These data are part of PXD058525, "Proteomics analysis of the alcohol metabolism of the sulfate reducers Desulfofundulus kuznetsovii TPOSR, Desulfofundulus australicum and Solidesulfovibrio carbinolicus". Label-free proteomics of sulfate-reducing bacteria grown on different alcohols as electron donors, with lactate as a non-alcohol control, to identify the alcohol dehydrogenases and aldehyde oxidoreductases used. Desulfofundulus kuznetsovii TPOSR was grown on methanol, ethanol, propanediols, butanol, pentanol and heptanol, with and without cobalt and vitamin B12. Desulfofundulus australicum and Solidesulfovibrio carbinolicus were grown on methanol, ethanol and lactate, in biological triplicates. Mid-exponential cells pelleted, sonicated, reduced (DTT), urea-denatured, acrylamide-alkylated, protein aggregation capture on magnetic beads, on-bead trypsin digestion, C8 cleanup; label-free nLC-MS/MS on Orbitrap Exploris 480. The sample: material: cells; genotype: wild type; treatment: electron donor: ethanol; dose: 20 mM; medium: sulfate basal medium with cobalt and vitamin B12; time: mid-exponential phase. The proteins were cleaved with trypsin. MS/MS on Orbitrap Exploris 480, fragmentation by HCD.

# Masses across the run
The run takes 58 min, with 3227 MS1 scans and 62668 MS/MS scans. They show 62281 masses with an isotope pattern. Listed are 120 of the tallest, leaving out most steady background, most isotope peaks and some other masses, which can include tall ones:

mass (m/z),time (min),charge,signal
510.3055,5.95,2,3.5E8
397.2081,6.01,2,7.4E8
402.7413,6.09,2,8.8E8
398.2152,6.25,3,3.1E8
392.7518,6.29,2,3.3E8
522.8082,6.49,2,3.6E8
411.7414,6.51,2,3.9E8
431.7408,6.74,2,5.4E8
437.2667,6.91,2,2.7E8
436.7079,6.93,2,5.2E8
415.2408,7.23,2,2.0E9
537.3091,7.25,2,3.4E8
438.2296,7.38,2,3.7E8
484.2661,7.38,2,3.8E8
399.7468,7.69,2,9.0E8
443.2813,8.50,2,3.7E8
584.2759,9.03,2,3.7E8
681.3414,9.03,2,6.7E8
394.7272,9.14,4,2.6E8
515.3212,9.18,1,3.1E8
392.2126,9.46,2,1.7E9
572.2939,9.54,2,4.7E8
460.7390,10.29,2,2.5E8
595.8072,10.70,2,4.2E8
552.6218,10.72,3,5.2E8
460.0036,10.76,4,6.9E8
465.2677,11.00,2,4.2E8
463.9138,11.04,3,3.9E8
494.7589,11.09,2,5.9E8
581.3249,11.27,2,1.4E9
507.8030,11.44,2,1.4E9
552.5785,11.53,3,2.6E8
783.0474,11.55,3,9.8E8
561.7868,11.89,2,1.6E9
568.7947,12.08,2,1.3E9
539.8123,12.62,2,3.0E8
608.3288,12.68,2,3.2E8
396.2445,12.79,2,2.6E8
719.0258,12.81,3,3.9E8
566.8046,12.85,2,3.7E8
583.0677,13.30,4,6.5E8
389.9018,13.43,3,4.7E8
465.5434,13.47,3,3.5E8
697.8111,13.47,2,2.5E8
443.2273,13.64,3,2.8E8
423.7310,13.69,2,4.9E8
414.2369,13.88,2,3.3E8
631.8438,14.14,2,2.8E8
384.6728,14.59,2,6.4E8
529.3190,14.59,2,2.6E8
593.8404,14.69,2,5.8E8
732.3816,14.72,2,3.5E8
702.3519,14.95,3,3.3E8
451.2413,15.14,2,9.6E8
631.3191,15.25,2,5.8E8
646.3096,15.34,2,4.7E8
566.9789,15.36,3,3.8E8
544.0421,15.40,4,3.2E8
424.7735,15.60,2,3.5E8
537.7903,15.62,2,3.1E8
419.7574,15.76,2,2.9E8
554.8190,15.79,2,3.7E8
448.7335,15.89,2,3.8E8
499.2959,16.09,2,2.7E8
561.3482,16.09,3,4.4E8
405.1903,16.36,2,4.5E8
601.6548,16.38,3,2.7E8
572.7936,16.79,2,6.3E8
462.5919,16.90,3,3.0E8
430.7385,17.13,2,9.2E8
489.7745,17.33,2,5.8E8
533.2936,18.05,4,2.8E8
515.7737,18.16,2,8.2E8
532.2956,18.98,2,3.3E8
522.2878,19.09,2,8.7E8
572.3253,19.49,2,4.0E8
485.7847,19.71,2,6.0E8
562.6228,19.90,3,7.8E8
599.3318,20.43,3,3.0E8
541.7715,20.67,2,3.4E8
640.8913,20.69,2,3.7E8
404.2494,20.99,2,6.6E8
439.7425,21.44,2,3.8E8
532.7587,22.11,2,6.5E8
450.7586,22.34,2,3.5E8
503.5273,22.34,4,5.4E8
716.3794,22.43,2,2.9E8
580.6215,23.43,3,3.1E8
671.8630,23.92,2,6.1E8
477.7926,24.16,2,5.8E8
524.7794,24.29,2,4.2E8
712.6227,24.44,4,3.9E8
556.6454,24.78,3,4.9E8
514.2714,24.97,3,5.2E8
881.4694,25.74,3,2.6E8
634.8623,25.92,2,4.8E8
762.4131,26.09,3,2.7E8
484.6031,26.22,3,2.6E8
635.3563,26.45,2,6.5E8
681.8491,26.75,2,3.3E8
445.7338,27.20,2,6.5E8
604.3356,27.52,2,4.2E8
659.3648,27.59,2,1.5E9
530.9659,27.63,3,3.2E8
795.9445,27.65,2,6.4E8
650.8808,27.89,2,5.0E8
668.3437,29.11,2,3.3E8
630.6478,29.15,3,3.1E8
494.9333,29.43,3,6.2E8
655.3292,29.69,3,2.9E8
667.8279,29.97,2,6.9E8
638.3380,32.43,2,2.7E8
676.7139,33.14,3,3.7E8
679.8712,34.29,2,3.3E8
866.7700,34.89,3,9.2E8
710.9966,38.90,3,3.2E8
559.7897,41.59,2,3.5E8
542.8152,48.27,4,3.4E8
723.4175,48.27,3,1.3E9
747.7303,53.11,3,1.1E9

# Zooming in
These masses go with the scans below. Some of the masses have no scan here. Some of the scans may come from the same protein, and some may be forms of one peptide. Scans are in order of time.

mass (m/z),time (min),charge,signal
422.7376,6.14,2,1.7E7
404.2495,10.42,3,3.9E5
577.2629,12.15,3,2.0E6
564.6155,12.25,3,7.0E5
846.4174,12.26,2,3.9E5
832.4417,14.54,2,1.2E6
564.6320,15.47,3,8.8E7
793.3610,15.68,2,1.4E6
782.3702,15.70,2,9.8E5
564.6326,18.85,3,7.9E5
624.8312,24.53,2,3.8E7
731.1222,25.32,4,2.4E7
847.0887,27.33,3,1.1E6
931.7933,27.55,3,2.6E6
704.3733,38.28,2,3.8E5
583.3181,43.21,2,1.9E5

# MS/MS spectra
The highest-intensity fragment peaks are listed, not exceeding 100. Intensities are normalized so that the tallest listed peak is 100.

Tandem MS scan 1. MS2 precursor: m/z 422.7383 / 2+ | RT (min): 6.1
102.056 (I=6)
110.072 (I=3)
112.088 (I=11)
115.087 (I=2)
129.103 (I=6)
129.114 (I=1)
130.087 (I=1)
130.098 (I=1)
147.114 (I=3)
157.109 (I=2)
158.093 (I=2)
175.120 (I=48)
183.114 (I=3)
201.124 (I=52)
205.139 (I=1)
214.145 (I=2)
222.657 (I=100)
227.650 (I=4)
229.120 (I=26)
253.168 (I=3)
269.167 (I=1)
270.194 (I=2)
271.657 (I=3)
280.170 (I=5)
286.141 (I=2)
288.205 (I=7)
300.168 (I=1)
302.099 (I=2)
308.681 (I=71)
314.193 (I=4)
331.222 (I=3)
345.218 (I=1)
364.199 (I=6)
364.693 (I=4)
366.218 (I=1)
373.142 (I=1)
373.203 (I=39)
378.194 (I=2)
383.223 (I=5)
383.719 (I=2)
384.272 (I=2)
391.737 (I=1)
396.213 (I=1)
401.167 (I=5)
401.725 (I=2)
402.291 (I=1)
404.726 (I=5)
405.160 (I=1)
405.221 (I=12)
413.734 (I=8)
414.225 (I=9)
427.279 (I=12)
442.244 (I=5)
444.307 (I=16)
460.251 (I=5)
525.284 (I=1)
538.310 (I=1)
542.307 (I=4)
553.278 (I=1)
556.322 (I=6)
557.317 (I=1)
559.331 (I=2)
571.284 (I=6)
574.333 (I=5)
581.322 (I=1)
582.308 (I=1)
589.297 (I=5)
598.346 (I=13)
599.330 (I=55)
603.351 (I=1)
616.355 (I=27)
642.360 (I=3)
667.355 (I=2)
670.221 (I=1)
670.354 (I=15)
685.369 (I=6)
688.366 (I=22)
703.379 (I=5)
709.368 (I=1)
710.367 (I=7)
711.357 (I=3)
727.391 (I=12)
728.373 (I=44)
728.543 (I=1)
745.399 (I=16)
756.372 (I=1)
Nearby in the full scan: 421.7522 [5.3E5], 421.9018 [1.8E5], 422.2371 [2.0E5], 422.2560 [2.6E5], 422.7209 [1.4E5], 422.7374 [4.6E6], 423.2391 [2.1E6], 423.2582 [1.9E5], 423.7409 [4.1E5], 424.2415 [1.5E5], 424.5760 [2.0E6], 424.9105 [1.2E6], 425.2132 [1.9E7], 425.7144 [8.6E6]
Labelled peaks:
175.120 y1 +R
331.222 y2 +R
444.307 y3 +L
559.331 y4 +D
280.170 y4^2
616.355 y5 +G
308.681 y5^2
745.399 y6 +E
373.203 y6^2
229.120 b2 +VE
286.141 b3 +G
401.167 b4 +D
670.354 b6 +LR
157.109 y1-H2O
158.093 y1-NH3
314.193 y2-NH3
427.279 y3-NH3
542.307 y4-NH3
271.657 y4-NH3^2
598.346 y5-H2O
599.330 y5-NH3
300.168 y5-NH3^2
727.391 y6-H2O
728.373 y6-NH3
364.199 y6-H2O^2
364.693 y6-NH3^2
201.124 a2
642.360 a6
413.734 precursor-H2O^2
414.225 precursor-NH3^2
270.194 int(LR)
302.099 int(EGD)
442.244 int(GDLR)
102.056 Imm-E
112.088 Imm-R-NH3
129.114 Imm-R
Candidate sequences: {"VEGDLRR": "99%"}
From: Small ribosomal subunit protein uS13 (rpsM, A0A4P6HQJ0, Solidesulfovibrio carbinolicus)

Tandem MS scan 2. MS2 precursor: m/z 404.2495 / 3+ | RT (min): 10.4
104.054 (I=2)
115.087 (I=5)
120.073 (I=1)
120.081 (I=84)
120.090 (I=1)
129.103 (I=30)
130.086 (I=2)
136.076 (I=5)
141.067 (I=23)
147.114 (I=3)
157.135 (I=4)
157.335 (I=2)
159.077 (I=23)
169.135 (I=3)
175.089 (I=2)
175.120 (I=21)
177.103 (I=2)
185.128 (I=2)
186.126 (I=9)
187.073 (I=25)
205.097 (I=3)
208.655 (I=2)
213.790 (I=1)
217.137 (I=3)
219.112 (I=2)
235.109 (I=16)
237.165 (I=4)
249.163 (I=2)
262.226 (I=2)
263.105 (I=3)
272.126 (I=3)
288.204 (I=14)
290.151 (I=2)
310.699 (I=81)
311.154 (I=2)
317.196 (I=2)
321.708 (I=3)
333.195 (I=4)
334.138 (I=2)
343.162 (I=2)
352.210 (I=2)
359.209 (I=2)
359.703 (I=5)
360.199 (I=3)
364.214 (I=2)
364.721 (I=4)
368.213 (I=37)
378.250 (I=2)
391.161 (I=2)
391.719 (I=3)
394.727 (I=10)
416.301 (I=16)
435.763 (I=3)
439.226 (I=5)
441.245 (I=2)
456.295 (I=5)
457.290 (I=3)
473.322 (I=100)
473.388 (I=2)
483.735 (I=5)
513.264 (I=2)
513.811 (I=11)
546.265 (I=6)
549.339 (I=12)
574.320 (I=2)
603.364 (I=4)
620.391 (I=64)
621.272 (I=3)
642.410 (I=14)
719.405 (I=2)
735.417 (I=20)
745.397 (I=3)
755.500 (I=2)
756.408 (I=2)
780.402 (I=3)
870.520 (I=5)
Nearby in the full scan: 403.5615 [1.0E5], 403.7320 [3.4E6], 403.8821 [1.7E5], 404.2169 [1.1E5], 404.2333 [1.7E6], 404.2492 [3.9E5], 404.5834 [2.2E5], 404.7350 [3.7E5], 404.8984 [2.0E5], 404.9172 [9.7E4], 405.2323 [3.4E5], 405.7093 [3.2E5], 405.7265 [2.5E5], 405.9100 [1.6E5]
Labelled peaks:
175.120 y1 +R
642.410 y5
321.708 y5^2
755.500 y6 +L
378.250 y6^2
870.520 y7 +D
435.763 y7^2
513.811 y9^2 +GV
185.128 b2 +IA
157.135 a2
Candidate sequences: {"IAGVDLPKNKR": "90%"}
From: Small ribosomal subunit protein uS13 (rpsM, A0A4P6HQJ0, Solidesulfovibrio carbinolicus)

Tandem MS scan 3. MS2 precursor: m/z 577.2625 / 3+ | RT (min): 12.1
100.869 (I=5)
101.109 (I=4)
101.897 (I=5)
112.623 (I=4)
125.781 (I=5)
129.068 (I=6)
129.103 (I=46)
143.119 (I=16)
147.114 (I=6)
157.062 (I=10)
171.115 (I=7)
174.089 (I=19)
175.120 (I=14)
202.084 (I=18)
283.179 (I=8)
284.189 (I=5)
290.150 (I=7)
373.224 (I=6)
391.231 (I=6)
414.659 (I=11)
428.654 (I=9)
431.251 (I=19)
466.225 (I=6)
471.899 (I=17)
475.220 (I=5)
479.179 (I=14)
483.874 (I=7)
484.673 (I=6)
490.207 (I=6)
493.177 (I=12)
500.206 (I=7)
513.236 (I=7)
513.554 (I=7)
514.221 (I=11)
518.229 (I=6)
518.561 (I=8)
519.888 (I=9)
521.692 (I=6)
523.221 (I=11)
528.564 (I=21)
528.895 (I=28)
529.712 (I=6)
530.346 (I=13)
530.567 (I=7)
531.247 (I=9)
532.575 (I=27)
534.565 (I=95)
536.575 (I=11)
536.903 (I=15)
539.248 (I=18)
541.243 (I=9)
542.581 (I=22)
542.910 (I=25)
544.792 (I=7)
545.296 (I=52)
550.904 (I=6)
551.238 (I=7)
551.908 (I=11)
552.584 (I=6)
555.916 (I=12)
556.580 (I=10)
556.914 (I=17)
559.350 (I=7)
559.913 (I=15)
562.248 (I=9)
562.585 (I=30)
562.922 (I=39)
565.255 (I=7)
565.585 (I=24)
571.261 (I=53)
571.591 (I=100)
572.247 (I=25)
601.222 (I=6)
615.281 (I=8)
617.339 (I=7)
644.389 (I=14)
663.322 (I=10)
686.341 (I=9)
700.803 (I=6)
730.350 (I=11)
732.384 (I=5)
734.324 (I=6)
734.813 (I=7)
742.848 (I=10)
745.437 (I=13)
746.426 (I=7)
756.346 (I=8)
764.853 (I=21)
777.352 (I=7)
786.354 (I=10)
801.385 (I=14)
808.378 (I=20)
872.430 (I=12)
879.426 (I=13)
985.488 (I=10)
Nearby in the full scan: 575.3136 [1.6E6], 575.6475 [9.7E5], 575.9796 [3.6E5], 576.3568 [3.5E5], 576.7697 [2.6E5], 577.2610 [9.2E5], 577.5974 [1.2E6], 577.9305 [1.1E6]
Labelled peaks:
147.114 y1 +K
530.346 y4 +NIR
644.389 y5 +N
745.437 y6 +T
373.224 y6^2
615.281 y10^2
471.899 y12^3 +AL
764.853 y13^2 +D
808.378 y14^2 +S
539.248 y14^3
202.084 b2 +NS
129.103 y1-H2O
756.346 y13-NH3^2
174.089 a2
571.261 precursor-H2O^3
571.591 precursor-NH3^3
101.109 Imm-K
Candidate sequences: {"NSDALTSEETNNIRK, carrying a calcium ion in place of two protons (+37.947 Da) at an undetermined site": "75%"}
From: Small ribosomal subunit protein uS13 (rpsM, A0A4P6HQJ0, Solidesulfovibrio carbinolicus), if the peptide is right

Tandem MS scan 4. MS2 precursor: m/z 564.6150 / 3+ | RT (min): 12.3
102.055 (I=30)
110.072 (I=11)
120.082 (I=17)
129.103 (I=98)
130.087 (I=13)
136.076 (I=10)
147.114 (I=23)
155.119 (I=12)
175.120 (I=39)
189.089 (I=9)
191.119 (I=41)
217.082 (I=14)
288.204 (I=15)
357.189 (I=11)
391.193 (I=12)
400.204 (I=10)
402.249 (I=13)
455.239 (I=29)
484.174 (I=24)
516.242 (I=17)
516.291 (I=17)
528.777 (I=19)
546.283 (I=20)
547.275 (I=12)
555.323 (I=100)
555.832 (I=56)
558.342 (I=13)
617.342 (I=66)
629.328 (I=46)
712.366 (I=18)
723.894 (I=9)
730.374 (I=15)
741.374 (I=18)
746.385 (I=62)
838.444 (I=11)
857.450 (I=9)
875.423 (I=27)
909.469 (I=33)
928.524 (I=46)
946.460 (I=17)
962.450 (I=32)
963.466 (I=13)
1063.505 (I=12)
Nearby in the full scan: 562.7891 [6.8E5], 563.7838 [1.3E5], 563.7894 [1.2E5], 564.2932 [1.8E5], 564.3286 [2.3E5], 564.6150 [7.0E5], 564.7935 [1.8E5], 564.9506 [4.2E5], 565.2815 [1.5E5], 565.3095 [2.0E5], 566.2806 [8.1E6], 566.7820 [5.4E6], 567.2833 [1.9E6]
Labelled peaks:
175.120 y1 +R
288.204 y2 +I
402.249 y3 +N
516.291 y4 +N
617.342 y5 +T
746.385 y6 +E
875.423 y7 +E
962.450 y8 +S
1063.505 y9 +T
516.242 b5
629.328 b6 +L
730.374 b7 +T
946.460 b9 +SE
712.366 b7-H2O
400.204 b8-H2O^2
102.055 Imm-E
Candidate sequences: {"KNSDALTSEETNNIR": "99%"}
From: Small ribosomal subunit protein uS13 (rpsM, A0A4P6HQJ0, Solidesulfovibrio carbinolicus)

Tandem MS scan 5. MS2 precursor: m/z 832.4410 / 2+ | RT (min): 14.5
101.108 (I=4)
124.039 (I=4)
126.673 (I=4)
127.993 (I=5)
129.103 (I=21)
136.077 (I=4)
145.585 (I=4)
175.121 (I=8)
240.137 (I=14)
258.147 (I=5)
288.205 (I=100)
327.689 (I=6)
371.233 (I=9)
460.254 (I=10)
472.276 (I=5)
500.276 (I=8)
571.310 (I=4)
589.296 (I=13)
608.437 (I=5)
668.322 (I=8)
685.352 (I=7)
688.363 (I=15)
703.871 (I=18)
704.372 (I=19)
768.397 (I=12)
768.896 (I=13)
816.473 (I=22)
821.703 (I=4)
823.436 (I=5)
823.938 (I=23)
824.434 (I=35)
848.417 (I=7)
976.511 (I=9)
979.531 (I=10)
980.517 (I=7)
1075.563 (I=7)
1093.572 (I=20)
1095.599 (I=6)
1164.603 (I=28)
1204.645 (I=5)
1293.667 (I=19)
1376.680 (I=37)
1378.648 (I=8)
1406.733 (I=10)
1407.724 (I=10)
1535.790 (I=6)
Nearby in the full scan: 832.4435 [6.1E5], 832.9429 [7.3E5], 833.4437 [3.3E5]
Labelled peaks:
175.121 y1 +R
288.205 y2 +L
460.254 y4 +GD
589.296 y5 +E
688.363 y6 +V
816.473 y7 +K
979.531 y8 +Y
1093.572 y9 +N
1164.603 y10 +A
1293.667 y11 +E
1406.733 y12 +L
703.871 y12^2
1535.790 y13 +E
768.397 y13^2
258.147 b2 +KE
371.233 b3 +L
500.276 b4 +E
571.310 b5 +A
685.352 b6 +N
848.417 b7 +Y
976.511 b8 +K
1075.563 b9 +V
1204.645 b10 +E
1376.680 b12 +GD
240.137 b2-H2O
668.322 b6-NH3
101.108 a1
472.276 a4
823.436 precursor-H2O^2
823.938 precursor-NH3^2
136.077 Imm-Y
704.372 y12^2 13C
768.896 y13^2 13C
824.434 precursor-NH3^2 13C
1407.724 y12 13C
Candidate sequences: {"KELEANYKVEGDLR": "99%"}
From: Small ribosomal subunit protein uS13 (rpsM, A0A4P6HQJ0, Solidesulfovibrio carbinolicus)

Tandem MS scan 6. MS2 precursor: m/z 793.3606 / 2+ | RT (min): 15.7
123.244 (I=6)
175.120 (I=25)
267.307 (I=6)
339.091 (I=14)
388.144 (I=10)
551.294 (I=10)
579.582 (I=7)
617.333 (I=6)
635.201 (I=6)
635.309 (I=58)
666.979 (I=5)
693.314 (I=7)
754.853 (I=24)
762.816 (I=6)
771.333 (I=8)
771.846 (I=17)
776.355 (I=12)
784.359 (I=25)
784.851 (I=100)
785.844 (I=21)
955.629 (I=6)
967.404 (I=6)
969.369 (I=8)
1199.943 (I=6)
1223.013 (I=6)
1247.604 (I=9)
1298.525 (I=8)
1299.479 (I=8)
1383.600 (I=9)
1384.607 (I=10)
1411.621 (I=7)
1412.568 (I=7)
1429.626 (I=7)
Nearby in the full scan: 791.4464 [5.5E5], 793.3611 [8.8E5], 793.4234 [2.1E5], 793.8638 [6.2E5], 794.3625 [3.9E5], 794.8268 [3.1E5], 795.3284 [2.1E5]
Labelled peaks:
175.120 y1 +R
617.333 y5
1247.604 y11
1384.607 y12 +D(na)
339.091 b3 +NSD(na)
969.369 b9
1298.525 b12 +TNN
1411.621 b13 +I
1383.600 a13
784.359 precursor-H2O^2
784.851 precursor-NH3^2
Candidate sequences: {"NSDALTSEETNNIR + a sodium ion in place of a proton (+21.982 Da) (site open)": "25%"}
From: Small ribosomal subunit protein uS13 (rpsM, A0A4P6HQJ0, Solidesulfovibrio carbinolicus), if the peptide is right

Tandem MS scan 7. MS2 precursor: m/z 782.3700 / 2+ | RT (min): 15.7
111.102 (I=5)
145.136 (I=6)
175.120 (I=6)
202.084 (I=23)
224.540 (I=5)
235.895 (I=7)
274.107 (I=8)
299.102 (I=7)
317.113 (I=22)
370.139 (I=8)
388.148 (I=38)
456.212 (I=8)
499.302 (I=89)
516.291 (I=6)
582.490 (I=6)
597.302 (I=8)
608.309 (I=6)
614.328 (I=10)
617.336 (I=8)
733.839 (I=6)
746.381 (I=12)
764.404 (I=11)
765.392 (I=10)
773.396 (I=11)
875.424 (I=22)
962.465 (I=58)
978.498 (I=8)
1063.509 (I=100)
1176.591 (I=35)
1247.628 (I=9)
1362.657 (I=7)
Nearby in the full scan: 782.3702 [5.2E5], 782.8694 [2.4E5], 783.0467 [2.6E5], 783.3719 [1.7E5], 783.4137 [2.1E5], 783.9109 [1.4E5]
Against scan 4, this peptide measures about 128.10 Da lighter. Recurring here: that scan's y1, y4, y5, y6, y7, y8 and y9. Shifted by that mass: that scan's b5 to 388.148 (b4 here).
Labelled peaks:
175.120 y1 +R
516.291 y4 +NNI
617.336 y5 +T
746.381 y6 +E
875.424 y7 +E
962.465 y8 +S
1063.509 y9 +T
1176.591 y10 +L
1247.628 y11 +A
1362.657 y12 +D
202.084 b2 +NS
317.113 b3 +D
388.148 b4 +A
299.102 b3-H2O
370.139 b4-H2O
274.107 int(SDA)
Candidate sequences: {"NSDALTSEETNNIR": "99%"}
From: Small ribosomal subunit protein uS13 (rpsM, A0A4P6HQJ0, Solidesulfovibrio carbinolicus)

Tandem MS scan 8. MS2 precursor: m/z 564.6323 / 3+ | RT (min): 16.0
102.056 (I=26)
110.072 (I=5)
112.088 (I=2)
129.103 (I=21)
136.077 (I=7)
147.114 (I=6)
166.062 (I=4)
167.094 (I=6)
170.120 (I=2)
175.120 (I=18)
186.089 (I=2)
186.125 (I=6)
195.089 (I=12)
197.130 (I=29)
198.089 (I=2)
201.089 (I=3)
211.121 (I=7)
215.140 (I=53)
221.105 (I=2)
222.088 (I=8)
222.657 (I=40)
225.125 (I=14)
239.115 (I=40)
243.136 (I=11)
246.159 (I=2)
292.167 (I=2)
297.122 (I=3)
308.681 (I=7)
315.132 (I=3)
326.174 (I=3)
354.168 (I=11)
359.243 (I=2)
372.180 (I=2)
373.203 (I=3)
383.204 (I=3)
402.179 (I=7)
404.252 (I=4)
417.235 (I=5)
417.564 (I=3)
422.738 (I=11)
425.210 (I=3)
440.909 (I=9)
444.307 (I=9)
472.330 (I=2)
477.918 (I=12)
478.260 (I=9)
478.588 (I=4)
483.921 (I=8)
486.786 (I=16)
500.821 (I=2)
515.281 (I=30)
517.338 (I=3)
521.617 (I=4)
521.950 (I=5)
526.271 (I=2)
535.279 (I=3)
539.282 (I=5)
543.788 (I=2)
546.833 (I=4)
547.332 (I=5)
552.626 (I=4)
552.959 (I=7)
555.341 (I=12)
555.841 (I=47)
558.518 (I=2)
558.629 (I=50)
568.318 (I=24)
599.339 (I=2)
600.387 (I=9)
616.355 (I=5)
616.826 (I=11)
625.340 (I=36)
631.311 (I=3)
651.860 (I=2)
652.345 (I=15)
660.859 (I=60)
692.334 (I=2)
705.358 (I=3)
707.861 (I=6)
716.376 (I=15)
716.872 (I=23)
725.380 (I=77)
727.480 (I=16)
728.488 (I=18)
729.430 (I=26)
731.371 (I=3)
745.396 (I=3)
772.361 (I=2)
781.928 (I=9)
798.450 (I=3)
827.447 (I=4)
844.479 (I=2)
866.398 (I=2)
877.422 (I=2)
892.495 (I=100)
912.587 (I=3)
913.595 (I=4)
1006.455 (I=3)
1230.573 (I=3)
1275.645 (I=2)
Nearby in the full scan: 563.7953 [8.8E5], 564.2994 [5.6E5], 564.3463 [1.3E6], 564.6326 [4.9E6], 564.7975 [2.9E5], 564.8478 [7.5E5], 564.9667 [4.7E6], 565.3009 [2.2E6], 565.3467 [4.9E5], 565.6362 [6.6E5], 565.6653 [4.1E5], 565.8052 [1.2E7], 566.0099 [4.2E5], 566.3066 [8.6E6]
Relative to scan 1, this peptide measures about 847.41 Da heavier. The peaks in common include that scan's y1, y3, y5, y5^2, y6 and y6^2.
Labelled peaks:
175.120 y1 +R
444.307 y3 +LR
222.657 y3^2
616.355 y5 +GD
308.681 y5^2
745.396 y6 +E
373.203 y6^2
422.738 y7^2 +V
486.786 y8^2 +K
568.318 y9^2 +Y
625.340 y10^2 +N
660.859 y11^2 +A
440.909 y11^3
725.380 y12^2 +E
483.921 y12^3
781.928 y13^2 +L
521.617 y13^3
243.136 b2 +EL
372.180 b3 +E
827.447 y7-NH3
616.826 y10-NH3^2
651.860 y11-H2O^2
652.345 y11-NH3^2
716.376 y12-H2O^2
716.872 y12-NH3^2
225.125 b2-H2O
354.168 b3-H2O
425.210 b4-H2O
1230.573 b11-H2O
102.056 a1
215.140 a2
558.629 precursor-H2O^3
186.089 int(AN)
201.089 int(EA)
292.167 int(YK)
297.122 int(EAN-H2O)
315.132 int(EAN)
112.088 Imm-R-NH3
136.077 Imm-Y
521.950 y13^3 13C
Candidate sequences: {"ELEANYKVEGDLRR": "99%"}
From: Small ribosomal subunit protein uS13 (rpsM, A0A4P6HQJ0, Solidesulfovibrio carbinolicus)

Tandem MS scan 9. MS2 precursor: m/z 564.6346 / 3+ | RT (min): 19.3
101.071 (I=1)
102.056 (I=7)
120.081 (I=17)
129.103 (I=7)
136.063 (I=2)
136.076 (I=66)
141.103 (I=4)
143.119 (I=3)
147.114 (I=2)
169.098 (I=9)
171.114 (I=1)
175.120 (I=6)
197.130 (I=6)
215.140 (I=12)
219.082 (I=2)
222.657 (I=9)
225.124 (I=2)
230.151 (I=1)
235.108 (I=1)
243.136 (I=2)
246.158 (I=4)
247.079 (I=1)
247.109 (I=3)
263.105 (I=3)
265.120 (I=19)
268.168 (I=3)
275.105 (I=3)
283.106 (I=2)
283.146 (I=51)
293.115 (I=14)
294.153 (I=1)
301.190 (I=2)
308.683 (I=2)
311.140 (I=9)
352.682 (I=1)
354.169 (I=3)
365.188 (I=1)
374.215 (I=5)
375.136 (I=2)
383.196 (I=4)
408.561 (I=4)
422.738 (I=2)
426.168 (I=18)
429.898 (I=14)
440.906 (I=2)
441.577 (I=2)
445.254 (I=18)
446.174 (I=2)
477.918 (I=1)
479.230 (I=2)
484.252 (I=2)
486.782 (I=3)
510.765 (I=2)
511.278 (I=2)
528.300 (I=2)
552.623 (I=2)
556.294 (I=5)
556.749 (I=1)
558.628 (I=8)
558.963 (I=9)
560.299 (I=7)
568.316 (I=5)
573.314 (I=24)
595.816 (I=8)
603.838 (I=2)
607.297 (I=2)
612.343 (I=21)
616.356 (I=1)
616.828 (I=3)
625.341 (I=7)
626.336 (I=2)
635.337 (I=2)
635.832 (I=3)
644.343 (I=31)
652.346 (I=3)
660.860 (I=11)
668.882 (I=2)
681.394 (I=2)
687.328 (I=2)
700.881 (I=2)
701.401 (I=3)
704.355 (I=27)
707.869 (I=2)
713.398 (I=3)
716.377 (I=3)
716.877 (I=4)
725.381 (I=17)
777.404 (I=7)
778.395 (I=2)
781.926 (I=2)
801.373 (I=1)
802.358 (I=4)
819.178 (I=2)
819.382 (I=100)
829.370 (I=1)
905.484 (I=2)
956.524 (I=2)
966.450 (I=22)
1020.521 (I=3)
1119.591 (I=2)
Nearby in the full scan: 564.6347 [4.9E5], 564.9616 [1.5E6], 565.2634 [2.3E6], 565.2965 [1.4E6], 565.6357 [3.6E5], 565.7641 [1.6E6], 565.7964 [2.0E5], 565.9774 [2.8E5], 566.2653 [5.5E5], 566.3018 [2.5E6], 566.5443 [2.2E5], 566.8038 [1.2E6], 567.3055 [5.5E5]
Same precursor as scan 8, but 3 min later. The peaks in common include that scan's y7^2, y8^2, y9^2, y10^2, y11^2, y11^3, y12^2 and y13^2.
Labelled peaks:
175.120 y1 +R
222.657 y3^2 +LR
616.356 y5 +GD
308.683 y5^2
422.738 y7^2 +VE
486.782 y8^2 +K
568.316 y9^2 +Y
625.341 y10^2 +N
660.860 y11^2 +A
440.906 y11^3
725.381 y12^2 +E
781.926 y13^2 +L
243.136 b2 +EL
616.828 y10-NH3^2
652.346 y11-NH3^2
716.377 y12-H2O^2
716.877 y12-NH3^2
225.124 b2-H2O
354.169 b3-H2O
102.056 a1
215.140 a2
558.628 precursor-H2O^3
558.963 precursor-NH3^3
136.076 Imm-Y
Candidate sequences: {"ELEANYKVEGDLRR": "99%"}
From: Small ribosomal subunit protein uS13 (rpsM, A0A4P6HQJ0, Solidesulfovibrio carbinolicus)

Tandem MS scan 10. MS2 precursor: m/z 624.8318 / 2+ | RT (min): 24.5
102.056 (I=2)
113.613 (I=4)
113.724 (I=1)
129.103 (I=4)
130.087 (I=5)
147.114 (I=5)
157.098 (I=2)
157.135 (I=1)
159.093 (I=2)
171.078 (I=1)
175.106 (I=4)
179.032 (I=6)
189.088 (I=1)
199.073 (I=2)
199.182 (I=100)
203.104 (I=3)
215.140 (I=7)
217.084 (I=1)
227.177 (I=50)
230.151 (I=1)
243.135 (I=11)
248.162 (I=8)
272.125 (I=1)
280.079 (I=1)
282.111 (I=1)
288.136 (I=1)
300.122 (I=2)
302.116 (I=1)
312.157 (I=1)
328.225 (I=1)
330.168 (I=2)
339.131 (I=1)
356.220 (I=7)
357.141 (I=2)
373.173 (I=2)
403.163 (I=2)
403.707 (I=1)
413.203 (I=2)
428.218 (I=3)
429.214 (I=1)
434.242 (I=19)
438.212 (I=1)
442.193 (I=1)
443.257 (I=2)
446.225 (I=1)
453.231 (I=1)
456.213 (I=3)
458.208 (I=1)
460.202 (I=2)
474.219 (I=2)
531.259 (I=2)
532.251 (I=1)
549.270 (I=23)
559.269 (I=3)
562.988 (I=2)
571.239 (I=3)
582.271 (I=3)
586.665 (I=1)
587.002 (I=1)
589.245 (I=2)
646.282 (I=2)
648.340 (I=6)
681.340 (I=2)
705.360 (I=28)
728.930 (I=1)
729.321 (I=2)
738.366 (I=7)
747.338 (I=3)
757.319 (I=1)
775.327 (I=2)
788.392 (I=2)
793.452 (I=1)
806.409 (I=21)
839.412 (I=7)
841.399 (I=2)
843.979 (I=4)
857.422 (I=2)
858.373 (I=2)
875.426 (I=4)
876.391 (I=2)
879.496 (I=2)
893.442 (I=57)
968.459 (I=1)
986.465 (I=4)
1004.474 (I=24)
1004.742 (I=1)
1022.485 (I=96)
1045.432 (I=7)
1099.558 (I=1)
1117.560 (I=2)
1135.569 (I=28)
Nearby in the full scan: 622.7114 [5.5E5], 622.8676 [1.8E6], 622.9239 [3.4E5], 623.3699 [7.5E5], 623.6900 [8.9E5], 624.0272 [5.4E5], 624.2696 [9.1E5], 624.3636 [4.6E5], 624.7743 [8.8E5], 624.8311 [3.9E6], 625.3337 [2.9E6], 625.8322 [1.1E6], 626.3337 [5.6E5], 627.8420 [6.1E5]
Labelled peaks:
147.114 y1 +K
248.162 y2 +T
434.242 y3 +W
549.270 y4 +D
648.340 y5 +V
705.360 y6 +G
806.409 y7 +T
403.707 y7^2
893.442 y8 +S
1022.485 y9 +E
1135.569 y10 +L
227.177 b2 +IL
356.220 b3 +E
443.257 b4 +S
129.103 y1-H2O
130.087 y1-NH3
230.151 y2-H2O
531.259 y4-H2O
788.392 y7-H2O
875.426 y8-H2O
1004.474 y9-H2O
1117.560 y10-H2O
199.182 a2
328.225 a3
157.098 int(GV)
171.078 int(ST-H2O)
189.088 int(ST)
199.073 int(ES-H2O)
215.140 int(LE-CO)
217.084 int(ES)
243.135 int(LE)
272.125 int(GVD)
288.136 int(WT)
302.116 int(DW)
312.157 int(LES-H2O)
330.168 int(LES)
373.173 int(TGVD)
403.163 int(DWT)
458.208 int(GVDW)
102.056 Imm-E
159.093 Imm-W
Candidate sequences: {"ILESTGVDWTK": "99%"}
From: Small ribosomal subunit protein uS13 (rpsM, A0A4P6HQJ0, Solidesulfovibrio carbinolicus)

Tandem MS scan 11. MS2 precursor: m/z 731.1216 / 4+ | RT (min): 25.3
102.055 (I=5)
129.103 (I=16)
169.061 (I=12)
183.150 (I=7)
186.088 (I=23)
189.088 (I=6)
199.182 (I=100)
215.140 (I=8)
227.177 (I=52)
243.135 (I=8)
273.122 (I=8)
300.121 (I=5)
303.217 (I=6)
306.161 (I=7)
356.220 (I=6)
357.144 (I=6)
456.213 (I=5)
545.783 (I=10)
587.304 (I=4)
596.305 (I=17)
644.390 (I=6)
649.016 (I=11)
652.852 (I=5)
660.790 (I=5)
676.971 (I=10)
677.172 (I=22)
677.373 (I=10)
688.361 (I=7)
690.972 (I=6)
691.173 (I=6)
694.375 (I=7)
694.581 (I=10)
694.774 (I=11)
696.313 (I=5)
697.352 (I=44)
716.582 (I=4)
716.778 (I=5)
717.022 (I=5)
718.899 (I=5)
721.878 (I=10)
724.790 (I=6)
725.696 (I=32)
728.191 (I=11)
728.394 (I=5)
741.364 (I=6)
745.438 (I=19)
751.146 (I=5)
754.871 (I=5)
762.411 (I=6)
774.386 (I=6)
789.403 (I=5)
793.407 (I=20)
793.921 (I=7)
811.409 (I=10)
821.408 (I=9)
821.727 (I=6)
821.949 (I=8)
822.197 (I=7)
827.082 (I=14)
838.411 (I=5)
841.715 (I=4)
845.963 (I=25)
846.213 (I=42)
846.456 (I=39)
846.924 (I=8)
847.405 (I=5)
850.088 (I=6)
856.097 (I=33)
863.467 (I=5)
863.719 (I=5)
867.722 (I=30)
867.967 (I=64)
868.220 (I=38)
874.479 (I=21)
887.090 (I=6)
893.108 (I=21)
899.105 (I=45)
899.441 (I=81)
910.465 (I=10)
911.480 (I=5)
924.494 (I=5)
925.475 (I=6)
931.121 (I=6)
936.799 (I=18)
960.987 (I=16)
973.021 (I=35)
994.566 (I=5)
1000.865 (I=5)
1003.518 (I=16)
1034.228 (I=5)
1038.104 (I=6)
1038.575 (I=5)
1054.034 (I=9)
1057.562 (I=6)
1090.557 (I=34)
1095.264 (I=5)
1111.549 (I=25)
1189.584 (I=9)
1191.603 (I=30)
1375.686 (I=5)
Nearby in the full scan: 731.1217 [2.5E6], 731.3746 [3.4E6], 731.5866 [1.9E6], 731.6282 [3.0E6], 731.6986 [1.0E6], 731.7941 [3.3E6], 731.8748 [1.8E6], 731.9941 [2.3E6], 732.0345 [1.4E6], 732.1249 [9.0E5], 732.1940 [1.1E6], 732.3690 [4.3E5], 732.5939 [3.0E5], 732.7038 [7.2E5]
Labelled peaks:
303.217 y2 +RK
644.390 y5 +NNI
745.438 y6 +T
874.479 y7 +E
1003.518 y8 +E
1090.557 y9 +S
545.783 y9^2
1191.603 y10 +T
596.305 y10^2
652.852 y11^2 +L
688.361 y12^2 +A
789.403 y14^2 +SD
910.465 y16^2 +KN
960.987 y17^2 +T
1054.034 y18^2 +W
1111.549 y19^2 +D
741.364 y19^3
774.386 y20^3 +V
1189.584 y21^2 +G
793.407 y21^3
827.082 y22^3 +T
856.097 y23^3 +S
899.105 y24^3 +E
936.799 y25^3 +L
227.177 b2 +IL
356.220 b3 +E
129.103 y1-H2O
587.304 y10-H2O^2
199.182 a2
102.055 Imm-E
899.441 y24^3 13C
Candidate sequences: {"ILESTGVDWTKNSDALTSEETNNIRK": "99%"}
From: Small ribosomal subunit protein uS13 (rpsM, A0A4P6HQJ0, Solidesulfovibrio carbinolicus)

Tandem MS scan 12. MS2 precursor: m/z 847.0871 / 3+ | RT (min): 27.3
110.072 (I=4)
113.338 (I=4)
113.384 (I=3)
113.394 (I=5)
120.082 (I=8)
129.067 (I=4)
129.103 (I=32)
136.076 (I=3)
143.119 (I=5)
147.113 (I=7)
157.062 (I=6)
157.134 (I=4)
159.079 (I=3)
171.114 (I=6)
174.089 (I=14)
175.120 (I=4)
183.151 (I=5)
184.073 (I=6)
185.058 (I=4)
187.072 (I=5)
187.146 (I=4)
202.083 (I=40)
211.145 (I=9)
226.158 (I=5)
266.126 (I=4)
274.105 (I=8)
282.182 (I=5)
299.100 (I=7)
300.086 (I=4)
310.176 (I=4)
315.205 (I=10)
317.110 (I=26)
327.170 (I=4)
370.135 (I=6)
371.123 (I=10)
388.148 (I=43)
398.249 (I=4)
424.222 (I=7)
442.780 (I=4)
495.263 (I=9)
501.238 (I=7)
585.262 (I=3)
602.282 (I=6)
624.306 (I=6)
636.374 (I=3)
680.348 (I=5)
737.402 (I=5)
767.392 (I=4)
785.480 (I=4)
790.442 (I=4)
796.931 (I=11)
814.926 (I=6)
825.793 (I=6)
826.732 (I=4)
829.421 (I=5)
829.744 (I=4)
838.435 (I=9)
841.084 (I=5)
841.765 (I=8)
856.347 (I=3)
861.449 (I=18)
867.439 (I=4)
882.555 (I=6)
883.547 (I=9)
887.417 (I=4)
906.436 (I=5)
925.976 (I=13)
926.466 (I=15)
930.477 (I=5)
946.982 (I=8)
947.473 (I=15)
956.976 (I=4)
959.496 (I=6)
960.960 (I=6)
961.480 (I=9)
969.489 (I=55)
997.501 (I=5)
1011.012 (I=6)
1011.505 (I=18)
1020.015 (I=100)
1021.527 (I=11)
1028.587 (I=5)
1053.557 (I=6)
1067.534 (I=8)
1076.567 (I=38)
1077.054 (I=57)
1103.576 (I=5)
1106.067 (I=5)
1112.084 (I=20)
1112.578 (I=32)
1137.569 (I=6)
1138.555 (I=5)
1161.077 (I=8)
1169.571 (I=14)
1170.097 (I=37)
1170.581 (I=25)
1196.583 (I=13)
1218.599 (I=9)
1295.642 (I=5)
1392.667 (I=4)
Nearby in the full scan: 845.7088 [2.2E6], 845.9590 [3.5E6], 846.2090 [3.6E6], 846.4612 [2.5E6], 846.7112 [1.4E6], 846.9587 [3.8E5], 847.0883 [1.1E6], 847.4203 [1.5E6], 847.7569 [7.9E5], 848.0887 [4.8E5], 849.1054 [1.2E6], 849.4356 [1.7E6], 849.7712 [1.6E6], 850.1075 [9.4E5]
Compared with scan 7, this peptide measures about 975.51 Da heavier. Recurring here: scan 7's b2, b3 and b4.
Labelled peaks:
147.113 y1 +K
310.176 y2 +Y
424.222 y3 +N
495.263 y4 +A
624.306 y5 +E
796.931 y13^2
861.449 y14^2 +E
925.976 y15^2 +E
969.489 y16^2 +S
1020.015 y17^2 +T
1076.567 y18^2 +L
1112.084 y19^2 +A
1169.571 y20^2 +D
202.083 b2 +NS
317.110 b3 +D
388.148 b4 +A
501.238 b5 +L
602.282 b6 +T
129.103 y1-H2O
737.402 y12-H2O^2
960.960 y16-NH3^2
1011.012 y17-H2O^2
1011.505 y17-NH3^2
1067.534 y18-H2O^2
1103.576 y19-NH3^2
1161.077 y20-NH3^2
184.073 b2-H2O
185.058 b2-NH3
299.100 b3-H2O
300.086 b3-NH3
370.135 b4-H2O
371.123 b4-NH3
585.262 b6-NH3
174.089 a2
841.084 precursor-H2O^3
159.079 int(DA-CO)
187.072 int(DA)
274.105 int(SDA)
136.076 Imm-Y
1112.578 y19^2 13C
Candidate sequences: {"NSDALTSEETNNIRKELEANYK": "99%"}
From: Small ribosomal subunit protein uS13 (rpsM, A0A4P6HQJ0, Solidesulfovibrio carbinolicus)

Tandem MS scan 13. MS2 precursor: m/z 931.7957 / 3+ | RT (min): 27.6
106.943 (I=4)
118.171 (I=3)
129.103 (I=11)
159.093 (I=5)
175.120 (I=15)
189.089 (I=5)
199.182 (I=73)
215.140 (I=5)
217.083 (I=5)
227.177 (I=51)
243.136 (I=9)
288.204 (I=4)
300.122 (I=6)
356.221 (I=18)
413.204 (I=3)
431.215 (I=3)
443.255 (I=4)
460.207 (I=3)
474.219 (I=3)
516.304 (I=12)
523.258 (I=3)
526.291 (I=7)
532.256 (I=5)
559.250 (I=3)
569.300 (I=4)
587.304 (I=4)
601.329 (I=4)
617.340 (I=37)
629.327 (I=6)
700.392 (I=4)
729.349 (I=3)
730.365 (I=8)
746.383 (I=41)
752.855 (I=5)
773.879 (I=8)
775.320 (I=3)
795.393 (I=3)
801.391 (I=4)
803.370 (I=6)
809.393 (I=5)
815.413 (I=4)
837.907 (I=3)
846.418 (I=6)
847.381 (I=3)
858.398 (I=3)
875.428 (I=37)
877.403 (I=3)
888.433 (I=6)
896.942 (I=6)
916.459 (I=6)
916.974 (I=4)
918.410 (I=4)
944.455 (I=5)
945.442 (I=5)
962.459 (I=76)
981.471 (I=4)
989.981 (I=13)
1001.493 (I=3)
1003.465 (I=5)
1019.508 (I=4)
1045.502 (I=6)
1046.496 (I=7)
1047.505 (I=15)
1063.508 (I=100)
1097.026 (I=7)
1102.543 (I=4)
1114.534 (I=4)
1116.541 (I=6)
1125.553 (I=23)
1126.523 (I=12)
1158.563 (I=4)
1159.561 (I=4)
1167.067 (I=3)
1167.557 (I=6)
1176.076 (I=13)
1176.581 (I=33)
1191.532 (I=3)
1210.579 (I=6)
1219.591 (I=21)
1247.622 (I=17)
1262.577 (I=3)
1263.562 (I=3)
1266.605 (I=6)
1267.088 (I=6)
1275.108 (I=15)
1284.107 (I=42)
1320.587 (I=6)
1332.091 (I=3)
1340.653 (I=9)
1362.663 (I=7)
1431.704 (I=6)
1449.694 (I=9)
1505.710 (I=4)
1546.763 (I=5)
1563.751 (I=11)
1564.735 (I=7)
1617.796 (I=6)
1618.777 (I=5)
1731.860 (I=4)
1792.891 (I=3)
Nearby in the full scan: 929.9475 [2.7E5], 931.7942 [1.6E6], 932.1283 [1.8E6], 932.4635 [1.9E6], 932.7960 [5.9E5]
Compared with scan 11, this peptide measures about 128.09 Da lighter. Recurring here: scan 11's b2 and b3. Shifted by that mass: scan 11's y2 to 175.120 (y1 here), y6 to 617.340 (y5 here), y7 to 746.383 (y6 here), y8 to 875.428 (y7 here), y9 to 962.459 (y8 here).
Labelled peaks:
175.120 y1 +R
288.204 y2 +I
617.340 y5 +TNN
746.383 y6 +E
875.428 y7 +E
962.459 y8 +S
1063.508 y9 +T
532.256 y9^2
1176.581 y10 +L
1247.622 y11 +A
1362.663 y12 +D
1449.694 y13 +S
1563.751 y14 +N
846.418 y15^2 +K
1792.891 y16 +T
896.942 y16^2
989.981 y17^2 +W
1047.505 y18^2 +D
1097.026 y19^2 +V
1125.553 y20^2 +G
1176.076 y21^2 +T
1219.591 y22^2 +S
1284.107 y23^2 +E
1340.653 y24^2 +L
227.177 b2 +IL
356.221 b3 +E
443.255 b4 +S
601.329 b6 +TG
700.392 b7 +V
815.413 b8 +D
1001.493 b9 +W
1102.543 b10 +T
1431.704 b13 +KNS
1546.763 b14 +D
773.879 b14^2
1617.796 b15 +A
809.393 b15^2
916.459 b17^2 +LT
729.349 y6-NH3
858.398 y7-NH3
944.455 y8-H2O
945.442 y8-NH3
1045.502 y9-H2O
1046.496 y9-NH3
523.258 y9-H2O^2
1158.563 y10-H2O
1159.561 y10-NH3
837.907 y15-NH3^2
888.433 y16-NH3^2
981.471 y17-NH3^2
1116.541 y20-H2O^2
1167.067 y21-H2O^2
1167.557 y21-NH3^2
1210.579 y22-H2O^2
1275.108 y23-H2O^2
526.291 b5-H2O
199.182 a2
189.089 int(ST)
215.140 int(LT)
217.083 int(ES)
243.136 int(LE)
431.215 int(LEST)
159.093 Imm-W
Candidate sequences: {"ILESTGVDWTKNSDALTSEETNNIR": "99%"}
From: Small ribosomal subunit protein uS13 (rpsM, A0A4P6HQJ0, Solidesulfovibrio carbinolicus)

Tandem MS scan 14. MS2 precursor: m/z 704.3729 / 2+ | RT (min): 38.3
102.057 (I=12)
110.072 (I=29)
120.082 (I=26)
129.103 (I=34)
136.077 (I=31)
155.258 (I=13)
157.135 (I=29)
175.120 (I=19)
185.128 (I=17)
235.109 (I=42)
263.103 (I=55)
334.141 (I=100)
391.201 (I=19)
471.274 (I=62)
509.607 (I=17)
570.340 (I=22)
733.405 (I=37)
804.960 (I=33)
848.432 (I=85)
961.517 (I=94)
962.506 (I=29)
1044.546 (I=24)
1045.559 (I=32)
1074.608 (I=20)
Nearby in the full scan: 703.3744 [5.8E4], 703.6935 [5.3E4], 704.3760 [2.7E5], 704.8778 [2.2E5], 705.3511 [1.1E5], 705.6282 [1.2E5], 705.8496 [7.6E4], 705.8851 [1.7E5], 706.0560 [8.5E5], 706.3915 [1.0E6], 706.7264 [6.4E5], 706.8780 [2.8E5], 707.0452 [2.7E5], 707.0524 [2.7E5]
Labelled peaks:
175.120 y1 +R
471.274 y4 +PAQ
570.340 y5 +V
733.405 y6 +Y
848.432 y7 +D
961.517 y8 +L
1074.608 y9 +L
263.103 b2 +DF
334.141 b3 +A
235.109 a2
157.135 int(AL-CO)
185.128 int(AL)
120.082 Imm-F
136.077 Imm-Y
Candidate sequences: {"DFALLDYVPAQR": "99%"}
From: DUF362 domain-containing protein (C3Y92_14445, A0A4P6HNK6, Solidesulfovibrio carbinolicus)

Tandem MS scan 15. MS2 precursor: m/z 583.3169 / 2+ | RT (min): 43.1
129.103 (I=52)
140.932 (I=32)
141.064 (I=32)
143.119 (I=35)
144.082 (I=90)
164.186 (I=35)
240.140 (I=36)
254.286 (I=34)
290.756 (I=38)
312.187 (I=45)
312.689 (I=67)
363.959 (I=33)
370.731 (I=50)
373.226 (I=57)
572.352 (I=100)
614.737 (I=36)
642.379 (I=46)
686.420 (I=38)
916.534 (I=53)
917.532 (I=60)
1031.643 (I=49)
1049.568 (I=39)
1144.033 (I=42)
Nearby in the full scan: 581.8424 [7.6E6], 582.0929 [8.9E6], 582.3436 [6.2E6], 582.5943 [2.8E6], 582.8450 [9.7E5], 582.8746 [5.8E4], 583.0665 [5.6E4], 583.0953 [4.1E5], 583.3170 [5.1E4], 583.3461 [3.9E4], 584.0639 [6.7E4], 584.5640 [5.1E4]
Labelled peaks: nothing assigned
Candidate sequences: not identified

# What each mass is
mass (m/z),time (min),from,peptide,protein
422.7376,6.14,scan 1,VEGDLRR,rpsM
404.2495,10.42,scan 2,IAGVDLPKNKR,rpsM
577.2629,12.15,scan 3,"NSDALTSEETNNIRK plus a calcium ion in place of two protons (+37.947 Da), site not determined (uncertain)","rpsM, if the peptide is right"
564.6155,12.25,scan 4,KNSDALTSEETNNIR,rpsM
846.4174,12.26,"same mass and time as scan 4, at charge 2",KNSDALTSEETNNIR,rpsM
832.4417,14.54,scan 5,KELEANYKVEGDLR,rpsM
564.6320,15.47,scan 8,ELEANYKVEGDLRR,rpsM
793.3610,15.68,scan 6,"NSDALTSEETNNIR and a sodium ion in place of a proton (+21.982 Da), position not fixed by the fragments (only a guess)","rpsM, if the peptide is right"
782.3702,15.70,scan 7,NSDALTSEETNNIR,rpsM
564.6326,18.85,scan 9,ELEANYKVEGDLRR,rpsM
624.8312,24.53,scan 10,ILESTGVDWTK,rpsM
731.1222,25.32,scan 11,ILESTGVDWTKNSDALTSEETNNIRK,rpsM
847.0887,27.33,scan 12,NSDALTSEETNNIRKELEANYK,rpsM
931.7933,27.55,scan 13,ILESTGVDWTKNSDALTSEETNNIR,rpsM
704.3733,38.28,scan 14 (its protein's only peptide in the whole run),DFALLDYVPAQR,DUF362 domain-containing protein (A0A4P6HNK6) (rests on one peptide)
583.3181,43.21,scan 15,not assigned,-

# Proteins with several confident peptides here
- Scans 1, 2, 4, 5, 7, 8, 9, 10, 11, 12 and 13: 10 peptides of Small ribosomal subunit protein uS13 (rpsM, A0A4P6HQJ0, Solidesulfovibrio carbinolicus). These scans cover residues 4-14 and 33-72 of its 123 residues. Scans 3 and 6 may belong here too.